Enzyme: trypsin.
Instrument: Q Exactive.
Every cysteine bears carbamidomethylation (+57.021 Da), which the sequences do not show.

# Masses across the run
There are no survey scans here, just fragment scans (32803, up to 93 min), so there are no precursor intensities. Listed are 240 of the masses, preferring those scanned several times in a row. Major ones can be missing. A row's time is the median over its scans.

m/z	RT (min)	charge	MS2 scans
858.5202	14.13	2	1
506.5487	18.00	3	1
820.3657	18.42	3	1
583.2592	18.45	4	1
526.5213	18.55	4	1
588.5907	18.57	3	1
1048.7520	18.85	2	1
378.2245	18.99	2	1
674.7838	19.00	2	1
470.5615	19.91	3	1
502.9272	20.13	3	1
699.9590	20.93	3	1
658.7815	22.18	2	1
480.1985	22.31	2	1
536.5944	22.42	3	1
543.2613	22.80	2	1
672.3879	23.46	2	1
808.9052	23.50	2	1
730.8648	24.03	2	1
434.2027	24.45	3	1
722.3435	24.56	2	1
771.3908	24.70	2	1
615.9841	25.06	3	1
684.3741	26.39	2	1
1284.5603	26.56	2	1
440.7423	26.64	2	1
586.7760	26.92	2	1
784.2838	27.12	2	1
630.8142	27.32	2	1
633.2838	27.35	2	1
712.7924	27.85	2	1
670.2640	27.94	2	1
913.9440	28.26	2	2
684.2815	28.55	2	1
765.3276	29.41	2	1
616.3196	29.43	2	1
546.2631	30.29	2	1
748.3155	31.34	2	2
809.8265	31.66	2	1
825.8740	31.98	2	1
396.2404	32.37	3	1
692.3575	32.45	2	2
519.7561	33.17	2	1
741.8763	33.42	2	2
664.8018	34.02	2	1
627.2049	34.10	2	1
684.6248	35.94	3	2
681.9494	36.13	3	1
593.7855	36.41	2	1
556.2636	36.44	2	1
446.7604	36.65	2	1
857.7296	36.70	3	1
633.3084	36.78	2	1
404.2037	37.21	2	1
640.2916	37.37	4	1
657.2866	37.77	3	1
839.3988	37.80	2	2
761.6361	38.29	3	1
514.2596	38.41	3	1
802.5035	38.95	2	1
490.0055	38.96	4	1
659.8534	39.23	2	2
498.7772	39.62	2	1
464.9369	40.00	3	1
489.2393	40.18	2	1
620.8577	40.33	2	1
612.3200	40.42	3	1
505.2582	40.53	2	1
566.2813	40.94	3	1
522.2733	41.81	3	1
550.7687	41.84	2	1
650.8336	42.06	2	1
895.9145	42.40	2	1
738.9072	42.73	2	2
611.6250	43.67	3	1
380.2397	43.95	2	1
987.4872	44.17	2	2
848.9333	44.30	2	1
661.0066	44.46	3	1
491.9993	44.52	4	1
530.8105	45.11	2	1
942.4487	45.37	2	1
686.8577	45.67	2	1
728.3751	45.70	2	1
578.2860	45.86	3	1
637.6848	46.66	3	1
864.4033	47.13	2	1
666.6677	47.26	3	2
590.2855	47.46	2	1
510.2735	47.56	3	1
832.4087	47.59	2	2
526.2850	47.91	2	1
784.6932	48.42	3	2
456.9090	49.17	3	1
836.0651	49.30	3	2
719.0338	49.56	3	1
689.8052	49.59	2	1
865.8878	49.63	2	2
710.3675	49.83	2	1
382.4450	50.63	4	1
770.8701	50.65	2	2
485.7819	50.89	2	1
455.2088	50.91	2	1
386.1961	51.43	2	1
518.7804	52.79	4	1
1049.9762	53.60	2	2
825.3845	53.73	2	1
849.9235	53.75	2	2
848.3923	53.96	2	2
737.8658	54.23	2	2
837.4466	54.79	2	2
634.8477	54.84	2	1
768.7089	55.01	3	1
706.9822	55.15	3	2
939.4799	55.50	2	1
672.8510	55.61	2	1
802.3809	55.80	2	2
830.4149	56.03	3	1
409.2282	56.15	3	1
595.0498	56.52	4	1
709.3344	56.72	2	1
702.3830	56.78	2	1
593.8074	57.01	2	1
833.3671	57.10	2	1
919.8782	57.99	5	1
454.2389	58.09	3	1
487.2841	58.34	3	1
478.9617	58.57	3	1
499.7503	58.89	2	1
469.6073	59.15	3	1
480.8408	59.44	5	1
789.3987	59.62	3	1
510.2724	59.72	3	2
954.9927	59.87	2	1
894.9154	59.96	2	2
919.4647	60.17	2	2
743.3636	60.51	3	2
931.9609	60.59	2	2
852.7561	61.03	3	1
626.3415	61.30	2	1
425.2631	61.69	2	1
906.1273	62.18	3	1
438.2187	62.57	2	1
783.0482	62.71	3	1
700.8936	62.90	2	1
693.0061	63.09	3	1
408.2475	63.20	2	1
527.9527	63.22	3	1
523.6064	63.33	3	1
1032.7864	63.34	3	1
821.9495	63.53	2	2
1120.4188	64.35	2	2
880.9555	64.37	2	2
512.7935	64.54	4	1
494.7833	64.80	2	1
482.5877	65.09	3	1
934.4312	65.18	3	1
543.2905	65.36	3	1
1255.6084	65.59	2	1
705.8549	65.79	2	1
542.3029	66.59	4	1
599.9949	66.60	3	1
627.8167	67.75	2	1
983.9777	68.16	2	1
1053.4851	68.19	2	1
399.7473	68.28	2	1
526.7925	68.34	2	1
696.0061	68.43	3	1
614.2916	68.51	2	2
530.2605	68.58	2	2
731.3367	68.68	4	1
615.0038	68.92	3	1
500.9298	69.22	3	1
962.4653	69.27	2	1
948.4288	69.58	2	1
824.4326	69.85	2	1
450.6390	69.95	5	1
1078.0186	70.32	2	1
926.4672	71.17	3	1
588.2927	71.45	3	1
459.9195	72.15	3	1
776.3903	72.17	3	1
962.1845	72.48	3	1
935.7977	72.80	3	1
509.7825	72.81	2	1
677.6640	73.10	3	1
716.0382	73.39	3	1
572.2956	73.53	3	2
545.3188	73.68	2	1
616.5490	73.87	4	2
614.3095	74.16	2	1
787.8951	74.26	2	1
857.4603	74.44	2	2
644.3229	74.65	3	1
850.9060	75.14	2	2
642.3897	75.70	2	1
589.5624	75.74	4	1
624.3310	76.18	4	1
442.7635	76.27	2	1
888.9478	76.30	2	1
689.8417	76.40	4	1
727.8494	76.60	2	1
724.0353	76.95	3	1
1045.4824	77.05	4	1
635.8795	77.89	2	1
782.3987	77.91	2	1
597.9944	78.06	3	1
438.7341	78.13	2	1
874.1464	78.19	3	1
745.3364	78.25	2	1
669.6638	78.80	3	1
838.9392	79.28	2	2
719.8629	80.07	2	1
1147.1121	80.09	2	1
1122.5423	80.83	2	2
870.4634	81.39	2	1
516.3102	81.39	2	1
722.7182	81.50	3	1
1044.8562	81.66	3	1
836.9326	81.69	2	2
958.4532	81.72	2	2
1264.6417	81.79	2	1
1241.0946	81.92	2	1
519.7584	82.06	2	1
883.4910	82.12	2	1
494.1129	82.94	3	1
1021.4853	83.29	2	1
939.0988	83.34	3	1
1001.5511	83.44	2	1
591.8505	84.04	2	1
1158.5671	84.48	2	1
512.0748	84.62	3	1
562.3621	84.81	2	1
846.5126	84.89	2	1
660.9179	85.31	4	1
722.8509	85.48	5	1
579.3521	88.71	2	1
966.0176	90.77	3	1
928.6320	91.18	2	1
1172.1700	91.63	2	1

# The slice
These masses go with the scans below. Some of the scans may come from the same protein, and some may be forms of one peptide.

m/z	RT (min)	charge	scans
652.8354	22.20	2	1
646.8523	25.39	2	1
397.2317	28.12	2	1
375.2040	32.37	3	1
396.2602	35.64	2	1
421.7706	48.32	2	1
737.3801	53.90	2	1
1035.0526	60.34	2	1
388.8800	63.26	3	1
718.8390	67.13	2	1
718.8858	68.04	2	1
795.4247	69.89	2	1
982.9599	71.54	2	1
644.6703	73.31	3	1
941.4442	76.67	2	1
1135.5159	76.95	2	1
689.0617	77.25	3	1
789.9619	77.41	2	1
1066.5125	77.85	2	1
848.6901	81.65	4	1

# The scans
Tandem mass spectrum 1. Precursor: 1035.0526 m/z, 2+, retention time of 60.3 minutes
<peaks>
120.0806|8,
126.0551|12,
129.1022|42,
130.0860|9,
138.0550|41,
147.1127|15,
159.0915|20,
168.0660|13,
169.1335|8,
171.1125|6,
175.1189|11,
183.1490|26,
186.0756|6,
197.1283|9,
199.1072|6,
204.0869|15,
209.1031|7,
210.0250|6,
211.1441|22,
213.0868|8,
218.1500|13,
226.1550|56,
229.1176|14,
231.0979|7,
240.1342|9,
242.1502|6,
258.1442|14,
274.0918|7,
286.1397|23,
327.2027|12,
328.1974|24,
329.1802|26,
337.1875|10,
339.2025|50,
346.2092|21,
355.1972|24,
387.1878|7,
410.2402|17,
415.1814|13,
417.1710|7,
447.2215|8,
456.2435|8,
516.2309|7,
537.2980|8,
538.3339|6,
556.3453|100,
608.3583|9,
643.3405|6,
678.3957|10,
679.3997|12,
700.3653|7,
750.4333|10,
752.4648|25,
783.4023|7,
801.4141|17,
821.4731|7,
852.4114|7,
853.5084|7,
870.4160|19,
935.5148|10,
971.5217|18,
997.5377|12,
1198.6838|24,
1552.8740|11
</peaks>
Fragment assignments:
ion	m/z
y1 +K	147.1127
y2 +A	218.1500
y3 +Q	346.2092
y5 +PI	556.3453
y7 +PV	752.4648
y8 +T	853.5084
y11 +PTF	1198.6838
y14 +PKE	1552.8740
b3 +ADV	286.1397
b4 +E	415.1814
b5 +T	516.2309
b8 +PKE	870.4160
y1-H2O	129.1022
y1-NH3	130.0860
y3-H2O	328.1974
y3-NH3	329.1802
b8-H2O	852.4114
a3	258.1442
a4	387.1878
int. TPK	327.2027
int. PKE-H2O	337.1875
int. PIQ	339.2025
int. PKE	355.1972
int. PIQA	410.2402
int. PTFT	447.2215
int. ETPK	456.2435
int. PTFTPV	643.3405
int. PKEPTF	700.3653
F immonium	120.0806
Best match: ADVETPKEPTFTPVPIQAK with an M+1 precursor
Conf.: 99%

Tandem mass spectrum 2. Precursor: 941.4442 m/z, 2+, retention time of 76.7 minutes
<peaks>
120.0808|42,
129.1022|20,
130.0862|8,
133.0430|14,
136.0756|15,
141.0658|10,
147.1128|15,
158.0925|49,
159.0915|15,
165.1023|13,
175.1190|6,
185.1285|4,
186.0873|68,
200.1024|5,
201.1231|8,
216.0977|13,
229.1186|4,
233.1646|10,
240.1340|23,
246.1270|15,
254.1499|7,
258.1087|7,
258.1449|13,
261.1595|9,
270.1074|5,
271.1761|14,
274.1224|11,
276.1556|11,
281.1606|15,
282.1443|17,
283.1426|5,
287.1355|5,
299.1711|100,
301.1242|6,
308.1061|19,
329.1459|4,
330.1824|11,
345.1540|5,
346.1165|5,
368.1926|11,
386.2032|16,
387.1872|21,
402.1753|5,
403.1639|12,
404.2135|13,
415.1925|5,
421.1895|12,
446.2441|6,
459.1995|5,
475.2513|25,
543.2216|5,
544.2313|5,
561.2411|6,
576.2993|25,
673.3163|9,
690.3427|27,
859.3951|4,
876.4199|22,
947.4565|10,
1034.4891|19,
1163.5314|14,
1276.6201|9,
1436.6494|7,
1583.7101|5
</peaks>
Fragment assignments:
ion	m/z
y1 +K	147.1128
y2 +E	276.1556
y3 +Q	404.2135
y4 +A	475.2513
y5 +T	576.2993
y6 +N	690.3427
y7 +W	876.4199
y8 +A	947.4565
y9 +S	1034.4891
y10 +E	1163.5314
y11 +L	1276.6201
y12 +C	1436.6494
y13 +F	1583.7101
b2 +NA	186.0873
b3 +L	299.1711
b4 +F	446.2441
y1-H2O	129.1022
y1-NH3	130.0862
y2-H2O	258.1449
y3-H2O	386.2032
y3-NH3	387.1872
y6-NH3	673.3163
y7-NH3	859.3951
b3-H2O	281.1606
b3-NH3	282.1443
a2	158.0925
a3	271.1761
int. AL	185.1285
int. AQ	200.1024
int. NT	216.0977
int. LF-CO	233.1646
int. CL-CO	246.1270
int. QE	258.1087
int. LF	261.1595
int. CL	274.1224
int. NTA	287.1355
int. FC	308.1061
int. AQE	329.1459
int. SAW	345.1540
int. WNT	402.1753
int. CLE	403.1639
int. NTAQ	415.1925
int. LFC	421.1895
int. SAWN	459.1995
F immonium	120.0808
C(cam) immonium	133.0430
W immonium	159.0915
Best match: NALFCLESAWNTAQEK
Conf.: 99%

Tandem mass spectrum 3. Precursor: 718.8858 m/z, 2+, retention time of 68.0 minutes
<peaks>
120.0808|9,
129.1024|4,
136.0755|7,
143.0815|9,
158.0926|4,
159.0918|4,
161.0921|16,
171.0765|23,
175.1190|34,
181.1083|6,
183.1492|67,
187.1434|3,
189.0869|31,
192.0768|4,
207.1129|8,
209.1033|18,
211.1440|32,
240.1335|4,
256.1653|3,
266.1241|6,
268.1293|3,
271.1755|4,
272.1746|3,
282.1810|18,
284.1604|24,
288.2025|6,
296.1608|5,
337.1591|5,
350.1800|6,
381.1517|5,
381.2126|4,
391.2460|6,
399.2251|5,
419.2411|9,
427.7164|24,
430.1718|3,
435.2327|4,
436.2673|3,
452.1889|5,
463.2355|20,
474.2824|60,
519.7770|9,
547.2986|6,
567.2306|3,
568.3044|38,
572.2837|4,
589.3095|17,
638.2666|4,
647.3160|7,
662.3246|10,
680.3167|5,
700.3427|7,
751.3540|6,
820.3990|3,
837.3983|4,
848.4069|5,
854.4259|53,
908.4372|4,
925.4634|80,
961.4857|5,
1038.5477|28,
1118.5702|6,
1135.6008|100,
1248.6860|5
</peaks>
Fragment assignments:
ion	m/z
y1 +R	175.1190
y2 +L	288.2025
y3 +W	474.2824
y4 +D	589.3095
y6 +HQ	854.4259
y6^2	427.7164
y7 +A	925.4634
y7^2	463.2355
y8 +I	1038.5477
y8^2	519.7770
y9 +P	1135.6008
y9^2	568.3044
y10 +L	1248.6860
b2 +ST	189.0869
b4 +LP	399.2251
y1-NH3	158.0926
y2-NH3	271.1755
y4-NH3	572.2837
y5-NH3	700.3427
y6-NH3	837.3983
y7-NH3	908.4372
y9-NH3	1118.5702
b2-H2O	171.0765
b3-H2O	284.1604
b4-H2O	381.2126
a2	161.0921
int. AH-CO	181.1083
int. LP-CO	183.1492
int. AH	209.1033
int. LP	211.1440
int. HQ	266.1241
int. PIA	282.1810
int. AHQ	337.1591
int. HQD	381.1517
int. PIAH	419.2411
int. QDW	430.1718
int. AHQD	452.1889
int. PIAHQ	547.2986
int. HQDW	567.2306
int. PIAHQD	662.3246
W immonium	159.0918
Best match: STLPIAHQDWLR
Conf.: 99%

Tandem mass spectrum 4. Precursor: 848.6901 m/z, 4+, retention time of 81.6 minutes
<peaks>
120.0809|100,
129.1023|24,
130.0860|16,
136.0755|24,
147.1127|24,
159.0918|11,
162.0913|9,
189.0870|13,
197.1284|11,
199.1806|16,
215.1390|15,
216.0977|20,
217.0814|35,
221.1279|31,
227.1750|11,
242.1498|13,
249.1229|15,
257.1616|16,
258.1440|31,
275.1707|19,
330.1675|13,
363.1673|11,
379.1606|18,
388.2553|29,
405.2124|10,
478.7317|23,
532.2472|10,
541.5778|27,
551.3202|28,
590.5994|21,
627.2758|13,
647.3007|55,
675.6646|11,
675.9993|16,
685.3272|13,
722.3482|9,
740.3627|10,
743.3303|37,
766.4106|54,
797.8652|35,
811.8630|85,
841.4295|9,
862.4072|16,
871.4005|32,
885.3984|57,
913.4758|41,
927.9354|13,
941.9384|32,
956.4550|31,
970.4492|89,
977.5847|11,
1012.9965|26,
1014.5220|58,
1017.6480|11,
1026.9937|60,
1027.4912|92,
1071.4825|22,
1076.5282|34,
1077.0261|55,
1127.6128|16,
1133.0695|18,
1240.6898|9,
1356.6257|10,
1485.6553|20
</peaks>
Fragment assignments:
ion	m/z
y1 +K	147.1127
y2 +Q	275.1707
y3 +L	388.2553
y4 +Y	551.3202
y6 +SQ	766.4106
y7 +F	913.4758
y8 +T	1014.5220
y9 +I	1127.6128
y10 +L	1240.6898
b2 +SE	217.0814
b3 +I	330.1675
b7	841.4295
b8 +N[Deamidated]	956.4550
b8^2	478.7317
b9 +D	1071.4825
b12 +VGE	1356.6257
b13 +E	1485.6553
b13^2	743.3303
b14^2 +H	811.8630
b14^3	541.5778
b15^2 +F	885.3984
b15^3	590.5994
b16^2 +I	941.9384
b17^2 +G	970.4492
b17^3	647.3007
b18^2 +L	1026.9937
b19^2 +V	1076.5282
b20^2 +L	1133.0695
y1-H2O	129.1023
y1-NH3	130.0860
y2-H2O	257.1616
y2-NH3	258.1440
a2	189.0870
int. IT-H2O	197.1284
int. LI-CO	199.1806
int. IT	215.1390
int. SQ	216.0977
int. TF-CO	221.1279
int. LI	227.1750
int. LQ	242.1498
int. TF	249.1229
int. FSQ	363.1673
int. SQY	379.1606
int. QYL	405.2124
F immonium	120.0809
Y immonium	136.0755
b18^2 13C	1027.4912
b19^2 13C	1077.0261
Best match: SEIAHRFN[Deamidated]DVGEEHFIGLVLITFSQYLQK
Conf.: 98%

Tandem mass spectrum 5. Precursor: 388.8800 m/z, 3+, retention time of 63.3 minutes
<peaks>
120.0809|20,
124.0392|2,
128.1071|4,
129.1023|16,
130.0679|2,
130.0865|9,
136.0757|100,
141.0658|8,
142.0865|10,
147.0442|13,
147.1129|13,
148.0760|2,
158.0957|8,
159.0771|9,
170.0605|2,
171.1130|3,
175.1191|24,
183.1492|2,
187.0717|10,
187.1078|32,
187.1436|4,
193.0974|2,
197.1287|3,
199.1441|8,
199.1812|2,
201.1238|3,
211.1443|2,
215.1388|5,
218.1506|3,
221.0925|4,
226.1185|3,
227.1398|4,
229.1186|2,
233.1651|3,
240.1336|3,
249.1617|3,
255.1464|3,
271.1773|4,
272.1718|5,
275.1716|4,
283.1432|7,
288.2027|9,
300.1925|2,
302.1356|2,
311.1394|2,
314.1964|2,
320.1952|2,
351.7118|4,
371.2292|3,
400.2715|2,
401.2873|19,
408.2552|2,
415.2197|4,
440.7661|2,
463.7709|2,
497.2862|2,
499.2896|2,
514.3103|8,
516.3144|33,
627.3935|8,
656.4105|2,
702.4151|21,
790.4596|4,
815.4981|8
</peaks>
Fragment assignments:
ion	m/z
y1 +K	147.1129
b3 +KAA	271.1773
b6 +VKE	627.3935
b6^2	314.1964
y1-H2O	129.1023
y1-NH3	130.0865
F immonium	120.0809
Best match: KAAVKEFEDK
Conf.: 80%
Next best: anything else, probability 20%

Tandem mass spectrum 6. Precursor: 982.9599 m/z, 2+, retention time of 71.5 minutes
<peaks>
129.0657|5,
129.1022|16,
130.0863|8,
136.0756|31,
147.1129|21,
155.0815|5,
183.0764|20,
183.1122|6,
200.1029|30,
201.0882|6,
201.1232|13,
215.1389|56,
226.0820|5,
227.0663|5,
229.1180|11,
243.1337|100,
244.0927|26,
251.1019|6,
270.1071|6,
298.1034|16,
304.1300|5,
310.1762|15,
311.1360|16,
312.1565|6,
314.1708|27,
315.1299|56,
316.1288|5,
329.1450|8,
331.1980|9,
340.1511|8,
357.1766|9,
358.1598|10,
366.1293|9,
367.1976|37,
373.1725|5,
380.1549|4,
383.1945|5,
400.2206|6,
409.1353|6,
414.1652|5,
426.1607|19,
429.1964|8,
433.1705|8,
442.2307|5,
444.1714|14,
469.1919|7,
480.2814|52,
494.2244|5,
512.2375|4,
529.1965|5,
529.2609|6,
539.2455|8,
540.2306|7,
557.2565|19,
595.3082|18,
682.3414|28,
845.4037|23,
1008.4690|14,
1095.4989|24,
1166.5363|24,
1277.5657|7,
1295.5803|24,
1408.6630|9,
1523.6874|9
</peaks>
Fragment assignments:
ion	m/z
y1 +K	147.1129
y2 +Y	310.1762
y3 +G	367.1976
y4 +L	480.2814
y5 +D	595.3082
y6 +S	682.3414
y7 +Y	845.4037
y8 +Y	1008.4690
y9 +S	1095.4989
y10 +A	1166.5363
y11 +E	1295.5803
y12 +I	1408.6630
y13 +D	1523.6874
b2 +IE	243.1337
b3 +A	314.1708
b4 +Q	442.2307
b5 +D	557.2565
y1-H2O	129.1022
y1-NH3	130.0863
y11-H2O	1277.5657
b5-H2O	539.2455
b5-NH3	540.2306
a2	215.1389
a5	529.2609
int. EA-H2O	183.0764
int. AQ	200.1029
int. EA	201.0882
int. DI-CO	201.1232
int. DI	229.1180
int. QD	244.0927
int. SY	251.1019
int. EAQ-H2O	311.1360
int. AQD	315.1299
int. EAQ	329.1450
int. DIE-H2O	340.1511
int. QDI	357.1766
int. DIE	358.1598
int. YSD	366.1293
int. SDLG	373.1725
int. SYY	414.1652
int. DIEA	429.1964
int. EAQD	444.1714
int. YYSD	529.1965
Y immonium	136.0756
Best match: IEAQDIEASYYSDLGYK
Conf.: 99%

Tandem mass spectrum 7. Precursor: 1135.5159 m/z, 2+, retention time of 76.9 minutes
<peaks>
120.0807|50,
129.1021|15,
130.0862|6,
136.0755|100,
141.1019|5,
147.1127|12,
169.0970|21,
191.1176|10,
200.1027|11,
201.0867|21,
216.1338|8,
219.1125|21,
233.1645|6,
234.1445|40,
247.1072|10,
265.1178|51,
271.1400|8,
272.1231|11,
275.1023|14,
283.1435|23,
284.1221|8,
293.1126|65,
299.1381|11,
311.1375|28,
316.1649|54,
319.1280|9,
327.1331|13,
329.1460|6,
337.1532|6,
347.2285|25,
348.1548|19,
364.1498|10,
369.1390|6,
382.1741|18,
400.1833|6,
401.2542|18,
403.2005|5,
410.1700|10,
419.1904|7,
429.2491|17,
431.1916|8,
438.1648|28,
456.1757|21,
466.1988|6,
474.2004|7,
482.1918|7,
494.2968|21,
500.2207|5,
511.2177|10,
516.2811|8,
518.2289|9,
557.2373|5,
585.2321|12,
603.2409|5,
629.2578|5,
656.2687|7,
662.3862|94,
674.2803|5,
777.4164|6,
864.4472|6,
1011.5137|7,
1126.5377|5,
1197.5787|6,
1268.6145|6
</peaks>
Fragment assignments:
ion	m/z
y1 +K	147.1127
y2 +S	234.1445
y3 +I	347.2285
y4 +F	494.2968
y6 +PA	662.3862
y7 +D	777.4164
y8 +S	864.4472
y9 +F	1011.5137
y10 +D	1126.5377
y11 +A	1197.5787
y12 +A	1268.6145
b2 +EY	293.1126
b3 +Y	456.1757
b4 +F	603.2409
b5 +A	674.2803
y1-H2O	129.1021
y1-NH3	130.0862
y2-H2O	216.1338
b2-H2O	275.1023
b3-H2O	438.1648
b4-H2O	585.2321
b5-H2O	656.2687
a2	265.1178
int. PA-CO	141.1019
int. PA	169.0970
int. FA-CO	191.1176
int. AQ	200.1027
int. AE	201.0867
int. FA	219.1125
int. AQA	271.1400
int. AEA	272.1231
int. YF-CO	283.1435
int. DPA	284.1221
int. YY-CO	299.1381
int. YF	311.1375
int. PAF	316.1649
int. YY	327.1331
int. EAQ	329.1460
int. FAE	348.1548
int. YFA	382.1741
int. AEAQ	400.1833
int. FAEA	419.1904
int. PAFI	429.2491
int. DPAF	431.1916
int. YYF	474.2004
int. YFAE	511.2177
int. PAFIS	516.2811
F immonium	120.0807
Y immonium	136.0755
Best match: EYYFAEAQAADFSDPAFISK
Conf.: 99%

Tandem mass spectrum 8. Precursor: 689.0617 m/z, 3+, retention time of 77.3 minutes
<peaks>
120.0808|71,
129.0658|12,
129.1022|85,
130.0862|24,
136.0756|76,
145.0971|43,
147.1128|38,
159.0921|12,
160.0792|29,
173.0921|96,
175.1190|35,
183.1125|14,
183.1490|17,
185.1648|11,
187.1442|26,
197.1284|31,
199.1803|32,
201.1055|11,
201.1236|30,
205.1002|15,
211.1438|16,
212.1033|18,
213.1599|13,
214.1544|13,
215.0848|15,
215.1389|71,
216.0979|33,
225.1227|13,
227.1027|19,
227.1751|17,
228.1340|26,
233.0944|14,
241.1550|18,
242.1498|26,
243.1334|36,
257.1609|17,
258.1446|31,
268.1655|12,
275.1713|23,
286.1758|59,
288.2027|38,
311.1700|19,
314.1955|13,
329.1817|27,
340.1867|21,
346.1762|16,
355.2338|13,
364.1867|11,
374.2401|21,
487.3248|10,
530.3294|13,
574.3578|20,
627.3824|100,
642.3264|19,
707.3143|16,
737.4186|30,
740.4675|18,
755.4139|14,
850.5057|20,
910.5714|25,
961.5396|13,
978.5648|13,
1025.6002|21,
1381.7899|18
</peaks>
Fragment assignments:
ion	m/z
y1 +R	175.1190
y2 +I	288.2027
y4 +LE	530.3294
y5 +P	627.3824
y5^2	314.1955
y6 +I	740.4675
y8 +GL	910.5714
y9 +D	1025.6002
y12 +PMK	1381.7899
b2 +EL	243.1334
b2-H2O	225.1227
a2	215.1389
int. VQT-H2O	311.1700
int. VQT	329.1817
int. PLE	340.1867
int. PMKDGL	642.3264
Best match: ELVQTLPMKDGLIPLEIR
Conf.: 99%

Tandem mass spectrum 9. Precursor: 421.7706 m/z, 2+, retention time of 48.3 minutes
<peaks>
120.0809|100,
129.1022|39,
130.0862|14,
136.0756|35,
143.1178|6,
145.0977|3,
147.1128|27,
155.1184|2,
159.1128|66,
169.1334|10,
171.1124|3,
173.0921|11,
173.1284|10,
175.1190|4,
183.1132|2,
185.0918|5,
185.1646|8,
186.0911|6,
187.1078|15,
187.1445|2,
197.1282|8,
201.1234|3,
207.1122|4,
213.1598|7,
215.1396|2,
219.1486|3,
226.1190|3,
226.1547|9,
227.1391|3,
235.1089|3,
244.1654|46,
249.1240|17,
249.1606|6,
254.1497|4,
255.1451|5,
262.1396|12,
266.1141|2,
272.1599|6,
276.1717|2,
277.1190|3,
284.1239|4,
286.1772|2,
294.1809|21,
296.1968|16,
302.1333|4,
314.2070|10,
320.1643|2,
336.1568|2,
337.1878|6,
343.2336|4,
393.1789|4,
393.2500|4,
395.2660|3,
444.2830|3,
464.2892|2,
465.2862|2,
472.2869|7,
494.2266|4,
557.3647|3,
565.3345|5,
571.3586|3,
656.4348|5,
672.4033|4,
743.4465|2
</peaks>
Fragment assignments:
ion	m/z
y1 +K	147.1128
y2 +P	244.1654
y3 +V	343.2336
y4 +T	444.2830
y5 +L	557.3647
y6 +V	656.4348
b2 +SV	187.1078
b3 +V	286.1772
y1-H2O	129.1022
y1-NH3	130.0862
y2-H2O	226.1547
y2-NH3	227.1391
a2	159.1128
int. VLT-H2O	296.1968
int. VLT	314.2070
Best match: SVVLTVPK
Conf.: 99%

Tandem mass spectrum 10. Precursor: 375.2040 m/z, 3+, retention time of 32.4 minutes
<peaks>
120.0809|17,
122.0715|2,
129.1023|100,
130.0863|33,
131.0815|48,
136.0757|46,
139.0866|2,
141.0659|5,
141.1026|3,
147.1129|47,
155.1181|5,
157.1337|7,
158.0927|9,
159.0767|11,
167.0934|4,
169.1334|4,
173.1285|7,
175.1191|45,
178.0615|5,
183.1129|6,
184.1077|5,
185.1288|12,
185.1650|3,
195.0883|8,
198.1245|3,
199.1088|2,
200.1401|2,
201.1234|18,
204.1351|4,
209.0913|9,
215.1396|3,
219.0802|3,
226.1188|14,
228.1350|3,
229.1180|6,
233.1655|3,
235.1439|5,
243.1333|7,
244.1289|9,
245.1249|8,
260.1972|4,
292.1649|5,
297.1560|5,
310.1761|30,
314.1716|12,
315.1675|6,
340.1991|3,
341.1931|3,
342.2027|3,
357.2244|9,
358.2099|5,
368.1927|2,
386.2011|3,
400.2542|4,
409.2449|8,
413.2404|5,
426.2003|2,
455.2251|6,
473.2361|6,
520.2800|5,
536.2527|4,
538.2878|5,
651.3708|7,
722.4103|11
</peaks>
Fragment assignments:
ion	m/z
y1 +K	147.1129
y2 +Y	310.1761
y3 +V	409.2449
y4 +E	538.2878
y5 +L	651.3708
y6 +A	722.4103
b2 +SA	159.0767
b5 +DKA	473.2361
y1-H2O	129.1023
y1-NH3	130.0863
y2-H2O	292.1649
y4-H2O	520.2800
b2-H2O	141.0659
b5-H2O	455.2251
a2	131.0815
int. ALE	314.1716
int. ADK	315.1675
int. LEV	342.2027
int. ADKA	386.2011
int. ALEV	413.2404
Y immonium	136.0757
Best match: SADKALEVYK
Conf.: 99%

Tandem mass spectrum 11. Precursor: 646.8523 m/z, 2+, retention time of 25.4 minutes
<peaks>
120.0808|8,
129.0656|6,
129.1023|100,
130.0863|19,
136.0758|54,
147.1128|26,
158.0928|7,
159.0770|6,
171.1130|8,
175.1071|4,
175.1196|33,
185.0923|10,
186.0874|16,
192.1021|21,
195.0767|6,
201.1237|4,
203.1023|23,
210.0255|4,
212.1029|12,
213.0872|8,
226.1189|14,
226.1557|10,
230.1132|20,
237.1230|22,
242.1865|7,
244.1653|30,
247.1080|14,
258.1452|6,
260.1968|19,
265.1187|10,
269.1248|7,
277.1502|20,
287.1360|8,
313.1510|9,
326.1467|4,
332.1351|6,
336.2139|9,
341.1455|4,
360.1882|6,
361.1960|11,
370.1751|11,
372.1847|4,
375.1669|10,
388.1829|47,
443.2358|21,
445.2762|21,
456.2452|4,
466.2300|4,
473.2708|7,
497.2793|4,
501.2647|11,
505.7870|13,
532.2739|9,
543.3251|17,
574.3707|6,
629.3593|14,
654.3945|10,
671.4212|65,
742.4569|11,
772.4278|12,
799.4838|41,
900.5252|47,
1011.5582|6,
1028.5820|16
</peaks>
Fragment assignments:
ion	m/z
y1 +K	147.1128
y5	574.3707
y6 +P	671.4212
y6^2	336.2139
y7 +A	742.4569
y8 +G	799.4838
y9 +T	900.5252
y10 +Q	1028.5820
b2 +YT	265.1187
y1-H2O	129.1023
y1-NH3	130.0863
y6-NH3	654.3945
y10-NH3	1011.5582
y10-H2O^2	505.7870
b2-H2O	247.1080
b3-H2O	375.1669
a2	237.1230
int. TGA-H2O	212.1029
int. GAP	226.1189
int. TGA	230.1132
int. QTG-H2O	269.1248
int. QTG	287.1360
int. TQTG	388.1829
Y immonium	136.0758
Best match: YTQTGAPTGIRK
Conf.: 98%

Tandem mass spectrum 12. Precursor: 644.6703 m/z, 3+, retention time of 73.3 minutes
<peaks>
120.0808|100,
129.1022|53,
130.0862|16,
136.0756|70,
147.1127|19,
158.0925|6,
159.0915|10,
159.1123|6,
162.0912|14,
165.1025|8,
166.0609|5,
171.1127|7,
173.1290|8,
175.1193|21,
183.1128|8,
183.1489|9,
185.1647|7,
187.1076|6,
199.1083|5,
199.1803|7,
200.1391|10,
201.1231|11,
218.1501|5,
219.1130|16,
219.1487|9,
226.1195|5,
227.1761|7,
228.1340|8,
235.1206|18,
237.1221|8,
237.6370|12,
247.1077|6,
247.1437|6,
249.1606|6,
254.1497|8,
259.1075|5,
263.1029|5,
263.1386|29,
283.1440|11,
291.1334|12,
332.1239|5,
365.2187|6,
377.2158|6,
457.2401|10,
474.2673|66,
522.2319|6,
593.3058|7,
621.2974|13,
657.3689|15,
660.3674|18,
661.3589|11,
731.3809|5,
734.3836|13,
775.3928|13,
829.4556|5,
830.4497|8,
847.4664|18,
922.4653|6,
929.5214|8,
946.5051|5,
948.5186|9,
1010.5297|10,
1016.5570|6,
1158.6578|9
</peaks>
Fragment assignments:
ion	m/z
y1 +R	175.1193
y3 +TT	377.2158
y4 +P	474.2673
y4^2	237.6370
y6 +SV	660.3674
y7 +D	775.3928
y8 +F	922.4653
b5	522.2319
b6 +V	621.2974
b7 +L	734.3836
b8 +L	847.4664
b9 +Y	1010.5297
y1-NH3	158.0925
y4-NH3	457.2401
b8-H2O	829.4556
a6	593.3058
int. SV-CO	159.1123
int. PT-CO	171.1127
int. SV	187.1076
int. PT	199.1083
int. LL-CO	199.1803
int. LL	227.1761
int. PH	235.1206
int. FD	263.1029
F immonium	120.0808
Y immonium	136.0756
Best match: TEGPHVLLYFDSVPTTR
Conf.: 90%

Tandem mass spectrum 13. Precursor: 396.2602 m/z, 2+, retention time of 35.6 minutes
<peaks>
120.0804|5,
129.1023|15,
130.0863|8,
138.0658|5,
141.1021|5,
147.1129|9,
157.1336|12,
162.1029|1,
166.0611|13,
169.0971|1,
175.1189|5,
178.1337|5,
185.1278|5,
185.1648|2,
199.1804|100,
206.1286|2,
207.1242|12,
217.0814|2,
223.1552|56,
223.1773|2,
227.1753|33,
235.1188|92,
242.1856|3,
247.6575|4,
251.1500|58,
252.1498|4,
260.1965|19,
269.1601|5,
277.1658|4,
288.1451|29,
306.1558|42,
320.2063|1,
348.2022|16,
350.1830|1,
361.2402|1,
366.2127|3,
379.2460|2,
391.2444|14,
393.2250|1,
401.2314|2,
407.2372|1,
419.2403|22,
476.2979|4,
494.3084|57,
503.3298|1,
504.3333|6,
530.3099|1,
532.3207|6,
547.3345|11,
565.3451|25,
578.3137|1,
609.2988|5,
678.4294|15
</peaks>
Fragment assignments:
ion	m/z
y1 +K	147.1129
y4 +HLP	494.3084
y4^2	247.6575
y5 +A	565.3451
y6 +L	678.4294
b2 +LL	227.1753
y1-H2O	129.1023
y1-NH3	130.0863
y4-H2O	476.2979
a2	199.1804
int. HLP	348.2022
int. AHLP	419.2403
Best match: LLAHLPK
Conf.: 35%
Next best: LLAHPLK, probability 25%; anything else, probability 40%

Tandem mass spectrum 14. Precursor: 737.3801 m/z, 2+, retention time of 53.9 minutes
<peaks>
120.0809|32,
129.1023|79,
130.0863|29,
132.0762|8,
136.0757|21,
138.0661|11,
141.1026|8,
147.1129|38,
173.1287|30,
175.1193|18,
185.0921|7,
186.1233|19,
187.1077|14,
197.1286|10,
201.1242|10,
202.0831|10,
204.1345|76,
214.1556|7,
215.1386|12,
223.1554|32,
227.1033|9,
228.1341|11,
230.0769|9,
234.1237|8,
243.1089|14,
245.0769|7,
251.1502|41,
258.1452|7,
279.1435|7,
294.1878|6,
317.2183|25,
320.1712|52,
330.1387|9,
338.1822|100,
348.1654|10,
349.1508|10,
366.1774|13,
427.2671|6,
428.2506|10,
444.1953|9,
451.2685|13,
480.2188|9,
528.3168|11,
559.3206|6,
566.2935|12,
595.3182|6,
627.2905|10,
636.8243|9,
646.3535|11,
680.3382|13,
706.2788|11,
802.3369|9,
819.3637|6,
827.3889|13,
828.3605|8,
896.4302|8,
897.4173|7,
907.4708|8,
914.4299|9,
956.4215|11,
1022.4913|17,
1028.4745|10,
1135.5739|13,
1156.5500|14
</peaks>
Fragment assignments:
ion	m/z
y1 +K	147.1129
y2 +G	204.1345
y3 +I	317.2183
y5 +NQ	559.3206
y6 +S	646.3535
y8 +NF	907.4708
y9 +D	1022.4913
y10 +L	1135.5739
y11^2 +H	636.8243
b2 +SL	201.1242
b3 +H	338.1822
b4 +L	451.2685
b5 +D	566.2935
b6 +N	680.3382
b8 +FS	914.4299
b9 +N	1028.4745
b10 +Q	1156.5500
y1-H2O	129.1023
y1-NH3	130.0863
y2-H2O	186.1233
y2-NH3	187.1077
y4-H2O	427.2671
y4-NH3	428.2506
b3-H2O	320.1712
b8-H2O	896.4302
b8-NH3	897.4173
a2	173.1287
int. SN	202.0831
int. LH-CO	223.1554
int. DN	230.0769
int. NQ	243.1089
int. LH	251.1502
int. SNQ	330.1387
int. NFS	349.1508
int. HLD	366.1774
int. HLDN	480.2188
F immonium	120.0809
Best match: SLHLDNFSNQIGK with an M+1 precursor
Conf.: 99%

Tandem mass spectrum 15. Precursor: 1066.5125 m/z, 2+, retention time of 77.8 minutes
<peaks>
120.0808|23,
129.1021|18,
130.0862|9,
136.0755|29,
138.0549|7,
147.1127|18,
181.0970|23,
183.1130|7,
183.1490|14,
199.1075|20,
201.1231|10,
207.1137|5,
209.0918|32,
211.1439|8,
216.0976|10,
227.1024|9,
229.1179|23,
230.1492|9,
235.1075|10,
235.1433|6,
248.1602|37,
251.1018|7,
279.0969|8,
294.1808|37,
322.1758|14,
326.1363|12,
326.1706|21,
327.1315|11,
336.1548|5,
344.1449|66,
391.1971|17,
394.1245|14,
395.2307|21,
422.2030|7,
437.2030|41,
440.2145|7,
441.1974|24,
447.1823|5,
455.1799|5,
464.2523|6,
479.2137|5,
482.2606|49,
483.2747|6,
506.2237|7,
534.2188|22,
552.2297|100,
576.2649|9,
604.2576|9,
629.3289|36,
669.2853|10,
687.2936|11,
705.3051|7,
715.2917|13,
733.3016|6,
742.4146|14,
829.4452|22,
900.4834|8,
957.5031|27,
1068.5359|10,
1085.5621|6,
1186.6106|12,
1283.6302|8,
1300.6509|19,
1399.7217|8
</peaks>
Fragment assignments:
ion	m/z
y1 +K	147.1127
y2 +T	248.1602
y3 +F	395.2307
y4 +S	482.2606
y5 +F	629.3289
y6 +L	742.4146
y7 +S	829.4452
y8 +A	900.4834
y9 +G	957.5031
y10 +Q	1085.5621
y11 +T	1186.6106
y12 +N	1300.6509
y13 +V	1399.7217
b2 +EP	227.1024
b6	733.3016
y1-H2O	129.1021
y1-NH3	130.0862
y2-H2O	230.1492
y4-H2O	464.2523
y10-NH3	1068.5359
y12-NH3	1283.6302
b2-H2O	209.0918
b3-H2O	322.1758
b4-H2O	437.2030
b5-H2O	552.2297
b6-H2O	715.2917
a2	199.1075
a6	705.3051
int. SL-H2O	183.1130
int. PL-CO	183.1490
int. SL	201.1231
int. FS-CO	207.1137
int. PL	211.1439
int. NT	216.0976
int. LD	229.1179
int. FS	235.1075
int. DY-CO	251.1018
int. DY	279.0969
int. PLD	326.1706
int. SFT	336.1548
int. LDD	344.1449
int. DDY	394.1245
int. PLDD	441.1974
int. PLDDY	604.2576
F immonium	120.0808
Y immonium	136.0755
Best match: EPLDDYVNTQGASLFSFTK
Conf.: 99%

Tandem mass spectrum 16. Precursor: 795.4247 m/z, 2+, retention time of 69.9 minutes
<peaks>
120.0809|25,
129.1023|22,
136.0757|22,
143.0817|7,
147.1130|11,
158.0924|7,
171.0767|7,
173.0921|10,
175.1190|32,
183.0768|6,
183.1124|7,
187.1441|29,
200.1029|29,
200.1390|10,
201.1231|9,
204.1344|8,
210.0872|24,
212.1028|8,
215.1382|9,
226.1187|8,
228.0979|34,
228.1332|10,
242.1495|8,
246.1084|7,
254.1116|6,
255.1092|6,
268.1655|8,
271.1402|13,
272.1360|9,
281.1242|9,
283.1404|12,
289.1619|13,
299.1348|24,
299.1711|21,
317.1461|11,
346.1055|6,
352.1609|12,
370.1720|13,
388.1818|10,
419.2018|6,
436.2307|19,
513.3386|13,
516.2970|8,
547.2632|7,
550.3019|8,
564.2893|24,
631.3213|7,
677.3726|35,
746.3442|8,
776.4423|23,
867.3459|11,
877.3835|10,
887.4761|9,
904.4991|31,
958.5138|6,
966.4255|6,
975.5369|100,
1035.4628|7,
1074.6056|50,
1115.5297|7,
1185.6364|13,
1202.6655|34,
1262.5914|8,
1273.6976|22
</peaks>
Fragment assignments:
ion	m/z
y1 +R	175.1190
y2 +N	289.1619
y3 +F	436.2307
y4 +Q	564.2893
y5 +L	677.3726
y6 +V	776.4423
y7 +Q	904.4991
y8 +A	975.5369
y9 +V	1074.6056
y10 +Q	1202.6655
y11 +A	1273.6976
b3 +GST	246.1084
b4 +A	317.1461
b5 +A	388.1818
y1-NH3	158.0924
y2-NH3	272.1360
y3-NH3	419.2018
y4-NH3	547.2632
y7-NH3	887.4761
y8-NH3	958.5138
y10-NH3	1185.6364
b3-H2O	228.0979
b4-H2O	299.1348
b5-H2O	370.1720
int. AA	143.0817
int. TA	173.0921
int. AQ	200.1029
int. QV-CO	200.1390
int. QV	228.1332
int. LQ	242.1495
int. AAQ	271.1402
int. AQV	299.1711
F immonium	120.0809
Best match: GSTAAQVAQVLQFNR
Conf.: 99%

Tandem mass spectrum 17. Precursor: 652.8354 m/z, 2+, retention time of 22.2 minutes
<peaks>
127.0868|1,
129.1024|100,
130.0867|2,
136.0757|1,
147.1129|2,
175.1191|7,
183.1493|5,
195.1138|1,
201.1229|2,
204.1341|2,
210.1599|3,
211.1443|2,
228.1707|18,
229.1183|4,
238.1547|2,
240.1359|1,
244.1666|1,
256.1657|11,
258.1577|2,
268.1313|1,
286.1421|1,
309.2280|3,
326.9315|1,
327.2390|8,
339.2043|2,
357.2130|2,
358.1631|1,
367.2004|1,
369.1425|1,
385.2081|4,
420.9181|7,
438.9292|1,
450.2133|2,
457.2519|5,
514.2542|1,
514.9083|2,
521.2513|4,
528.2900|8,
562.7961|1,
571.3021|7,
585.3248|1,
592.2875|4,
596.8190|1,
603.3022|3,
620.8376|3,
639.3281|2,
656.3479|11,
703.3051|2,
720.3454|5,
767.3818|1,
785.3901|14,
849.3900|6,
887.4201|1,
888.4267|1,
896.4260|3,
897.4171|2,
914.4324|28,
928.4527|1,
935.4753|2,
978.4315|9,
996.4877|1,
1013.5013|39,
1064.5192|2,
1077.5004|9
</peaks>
Fragment assignments:
ion	m/z
y1 +R	175.1191
y3 +QM[Oxidation]	450.2133
y4 +A	521.2513
y5 +A	592.2875
y6 +Q	720.3454
y7 +E	849.3900
y8 +E	978.4315
y9 +V	1077.5004
y10^2 +K	603.3022
b2 +VK	228.1707
b3 +V	327.2390
b5 +EE	585.3248
y2-CH4SO	258.1577
y4-CH4SO	457.2519
y5-CH4SO	528.2900
y6-CH4SO	656.3479
y7-CH4SO	785.3901
y8-CH4SO	914.4324
y9-CH4SO	1013.5013
y10-CH4SO^2	571.3021
b2-H2O	210.1599
b2-NH3	211.1443
b3-H2O	309.2280
parent-CH4SO^2	620.8376
int. KVE-H2O	339.2043
int. KVE	357.2130
int. VEE	358.1631
Best match: VKVEEQAAQM[Oxidation]R
Conf.: 99%

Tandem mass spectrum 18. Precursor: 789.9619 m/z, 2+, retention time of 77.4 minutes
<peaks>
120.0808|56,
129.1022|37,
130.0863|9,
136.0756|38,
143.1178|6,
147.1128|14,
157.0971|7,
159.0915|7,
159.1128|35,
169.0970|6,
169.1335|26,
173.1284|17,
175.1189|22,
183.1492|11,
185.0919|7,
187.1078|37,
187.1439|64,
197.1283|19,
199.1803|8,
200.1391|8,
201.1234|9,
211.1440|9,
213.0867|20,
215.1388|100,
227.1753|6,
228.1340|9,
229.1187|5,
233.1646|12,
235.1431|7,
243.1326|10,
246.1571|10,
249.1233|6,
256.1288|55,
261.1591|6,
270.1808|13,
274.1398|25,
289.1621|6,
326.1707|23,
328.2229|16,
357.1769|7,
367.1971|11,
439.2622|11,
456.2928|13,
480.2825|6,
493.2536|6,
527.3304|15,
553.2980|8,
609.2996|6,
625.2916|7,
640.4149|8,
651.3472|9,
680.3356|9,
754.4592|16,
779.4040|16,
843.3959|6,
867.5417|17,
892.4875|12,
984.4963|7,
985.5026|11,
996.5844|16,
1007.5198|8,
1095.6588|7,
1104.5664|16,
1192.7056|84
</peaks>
Fragment assignments:
ion	m/z
y1 +R	175.1189
y2 +A	246.1571
y4 +PI	456.2928
y5 +A	527.3304
y6 +I	640.4149
y7 +N	754.4592
y8 +L	867.5417
y9 +E	996.5844
y10 +V	1095.6588
y11 +P	1192.7056
b2 +SV	187.1078
b3 +S	274.1398
y4-NH3	439.2622
b2-H2O	169.0970
b3-H2O	256.1288
a2	159.1128
int. PVE	326.1707
int. ELN	357.1769
int. PVELN	553.2980
Best match: SVSIPVELNIAPIAR
Conf.: 99%

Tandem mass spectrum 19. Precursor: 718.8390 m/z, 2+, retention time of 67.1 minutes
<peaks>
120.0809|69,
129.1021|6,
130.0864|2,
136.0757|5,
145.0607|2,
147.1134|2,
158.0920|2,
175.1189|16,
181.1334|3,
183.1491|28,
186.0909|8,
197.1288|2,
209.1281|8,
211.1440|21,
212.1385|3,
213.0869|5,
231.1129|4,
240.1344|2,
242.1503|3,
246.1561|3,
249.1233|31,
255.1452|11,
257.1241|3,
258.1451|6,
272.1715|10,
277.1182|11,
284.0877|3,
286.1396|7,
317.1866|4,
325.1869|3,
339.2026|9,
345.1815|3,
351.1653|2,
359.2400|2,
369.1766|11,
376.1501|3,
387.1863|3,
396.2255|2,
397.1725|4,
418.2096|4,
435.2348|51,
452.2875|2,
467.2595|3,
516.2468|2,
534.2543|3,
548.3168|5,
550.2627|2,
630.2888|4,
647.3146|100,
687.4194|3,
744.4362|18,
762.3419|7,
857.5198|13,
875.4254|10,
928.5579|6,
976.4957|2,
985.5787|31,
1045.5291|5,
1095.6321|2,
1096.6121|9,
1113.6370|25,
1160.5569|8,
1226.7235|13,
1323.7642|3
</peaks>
Fragment assignments:
ion	m/z
y1 +R	175.1189
y2 +P	272.1715
y3 +Y	435.2348
y4 +D	550.2627
y5 +P	647.3146
y6 +D	762.3419
y7 +L	875.4254
y9 +GI	1045.5291
y10 +D	1160.5569
b2 +FE	277.1182
y1-NH3	158.0920
y2-NH3	255.1452
y3-NH3	418.2096
y5-NH3	630.2888
a2	249.1233
int. DP	213.0869
int. DGI	286.1396
int. PDY	376.1501
F immonium	120.0809
Y immonium	136.0757
Best match: FEDGILDPDYPR
Conf.: 99%
Likely also present: IPIQGAIGSQIIAR (2+), giving b2 211.1440, y2 246.1561, y3 359.2400, b4 452.2875, y6 687.4194, y7 744.4362, y8 857.5198, y9 928.5579, y10 985.5787, y11 1113.6370, y12 1226.7235

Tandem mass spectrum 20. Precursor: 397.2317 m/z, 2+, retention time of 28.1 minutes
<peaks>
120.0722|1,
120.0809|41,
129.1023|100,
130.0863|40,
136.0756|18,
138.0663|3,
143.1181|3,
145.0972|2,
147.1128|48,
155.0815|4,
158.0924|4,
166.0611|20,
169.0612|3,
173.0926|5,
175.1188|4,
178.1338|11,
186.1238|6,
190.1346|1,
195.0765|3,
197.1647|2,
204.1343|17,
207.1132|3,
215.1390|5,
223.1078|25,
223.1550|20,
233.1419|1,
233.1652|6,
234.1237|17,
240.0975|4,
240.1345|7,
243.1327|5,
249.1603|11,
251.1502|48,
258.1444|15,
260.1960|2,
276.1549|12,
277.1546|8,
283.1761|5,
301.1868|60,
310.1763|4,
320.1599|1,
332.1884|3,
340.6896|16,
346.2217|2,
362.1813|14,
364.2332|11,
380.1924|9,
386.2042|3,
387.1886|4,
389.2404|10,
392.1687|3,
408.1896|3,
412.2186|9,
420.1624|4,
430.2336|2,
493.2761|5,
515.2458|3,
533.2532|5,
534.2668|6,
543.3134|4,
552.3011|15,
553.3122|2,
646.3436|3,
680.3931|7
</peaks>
Fragment assignments:
ion	m/z
y1 +K	147.1128
y2 +G	204.1343
y3 +P	301.1868
y4 +E	430.2336
y5 +L	543.3134
y6^2 +H	340.6896
b2 +LH	251.1502
b3 +L	364.2332
b4 +E	493.2761
y1-H2O	129.1023
y1-NH3	130.0863
y2-H2O	186.1238
y3-H2O	283.1761
y4-H2O	412.2186
b2-H2O	233.1419
b3-H2O	346.2217
a2	223.1550
int. HLE-H2O	362.1813
int. HLE	380.1924
Best match: LHLEPGK
Conf.: 99%

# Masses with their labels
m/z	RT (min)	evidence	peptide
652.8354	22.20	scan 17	VKVEEQAAQM[Oxidation]R
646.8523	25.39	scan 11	YTQTGAPTGIRK
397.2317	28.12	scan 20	LHLEPGK
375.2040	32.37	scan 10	SADKALEVYK
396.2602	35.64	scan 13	LLAHLPK (only a guess)
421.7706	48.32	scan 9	SVVLTVPK
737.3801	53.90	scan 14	SLHLDNFSNQIGK with an M+1 precursor
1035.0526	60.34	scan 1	ADVETPKEPTFTPVPIQAK with an M+1 precursor
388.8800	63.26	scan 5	KAAVKEFEDK (uncertain)
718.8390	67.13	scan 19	FEDGILDPDYPR
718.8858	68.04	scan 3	STLPIAHQDWLR
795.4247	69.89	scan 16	GSTAAQVAQVLQFNR
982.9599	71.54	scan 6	IEAQDIEASYYSDLGYK
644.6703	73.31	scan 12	TEGPHVLLYFDSVPTTR
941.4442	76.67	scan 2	NALFCLESAWNTAQEK
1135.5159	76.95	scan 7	EYYFAEAQAADFSDPAFISK
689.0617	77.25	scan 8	ELVQTLPMKDGLIPLEIR
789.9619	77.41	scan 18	SVSIPVELNIAPIAR
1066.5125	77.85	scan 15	EPLDDYVNTQGASLFSFTK
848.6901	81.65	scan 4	SEIAHRFN[Deamidated]DVGEEHFIGLVLITFSQYLQK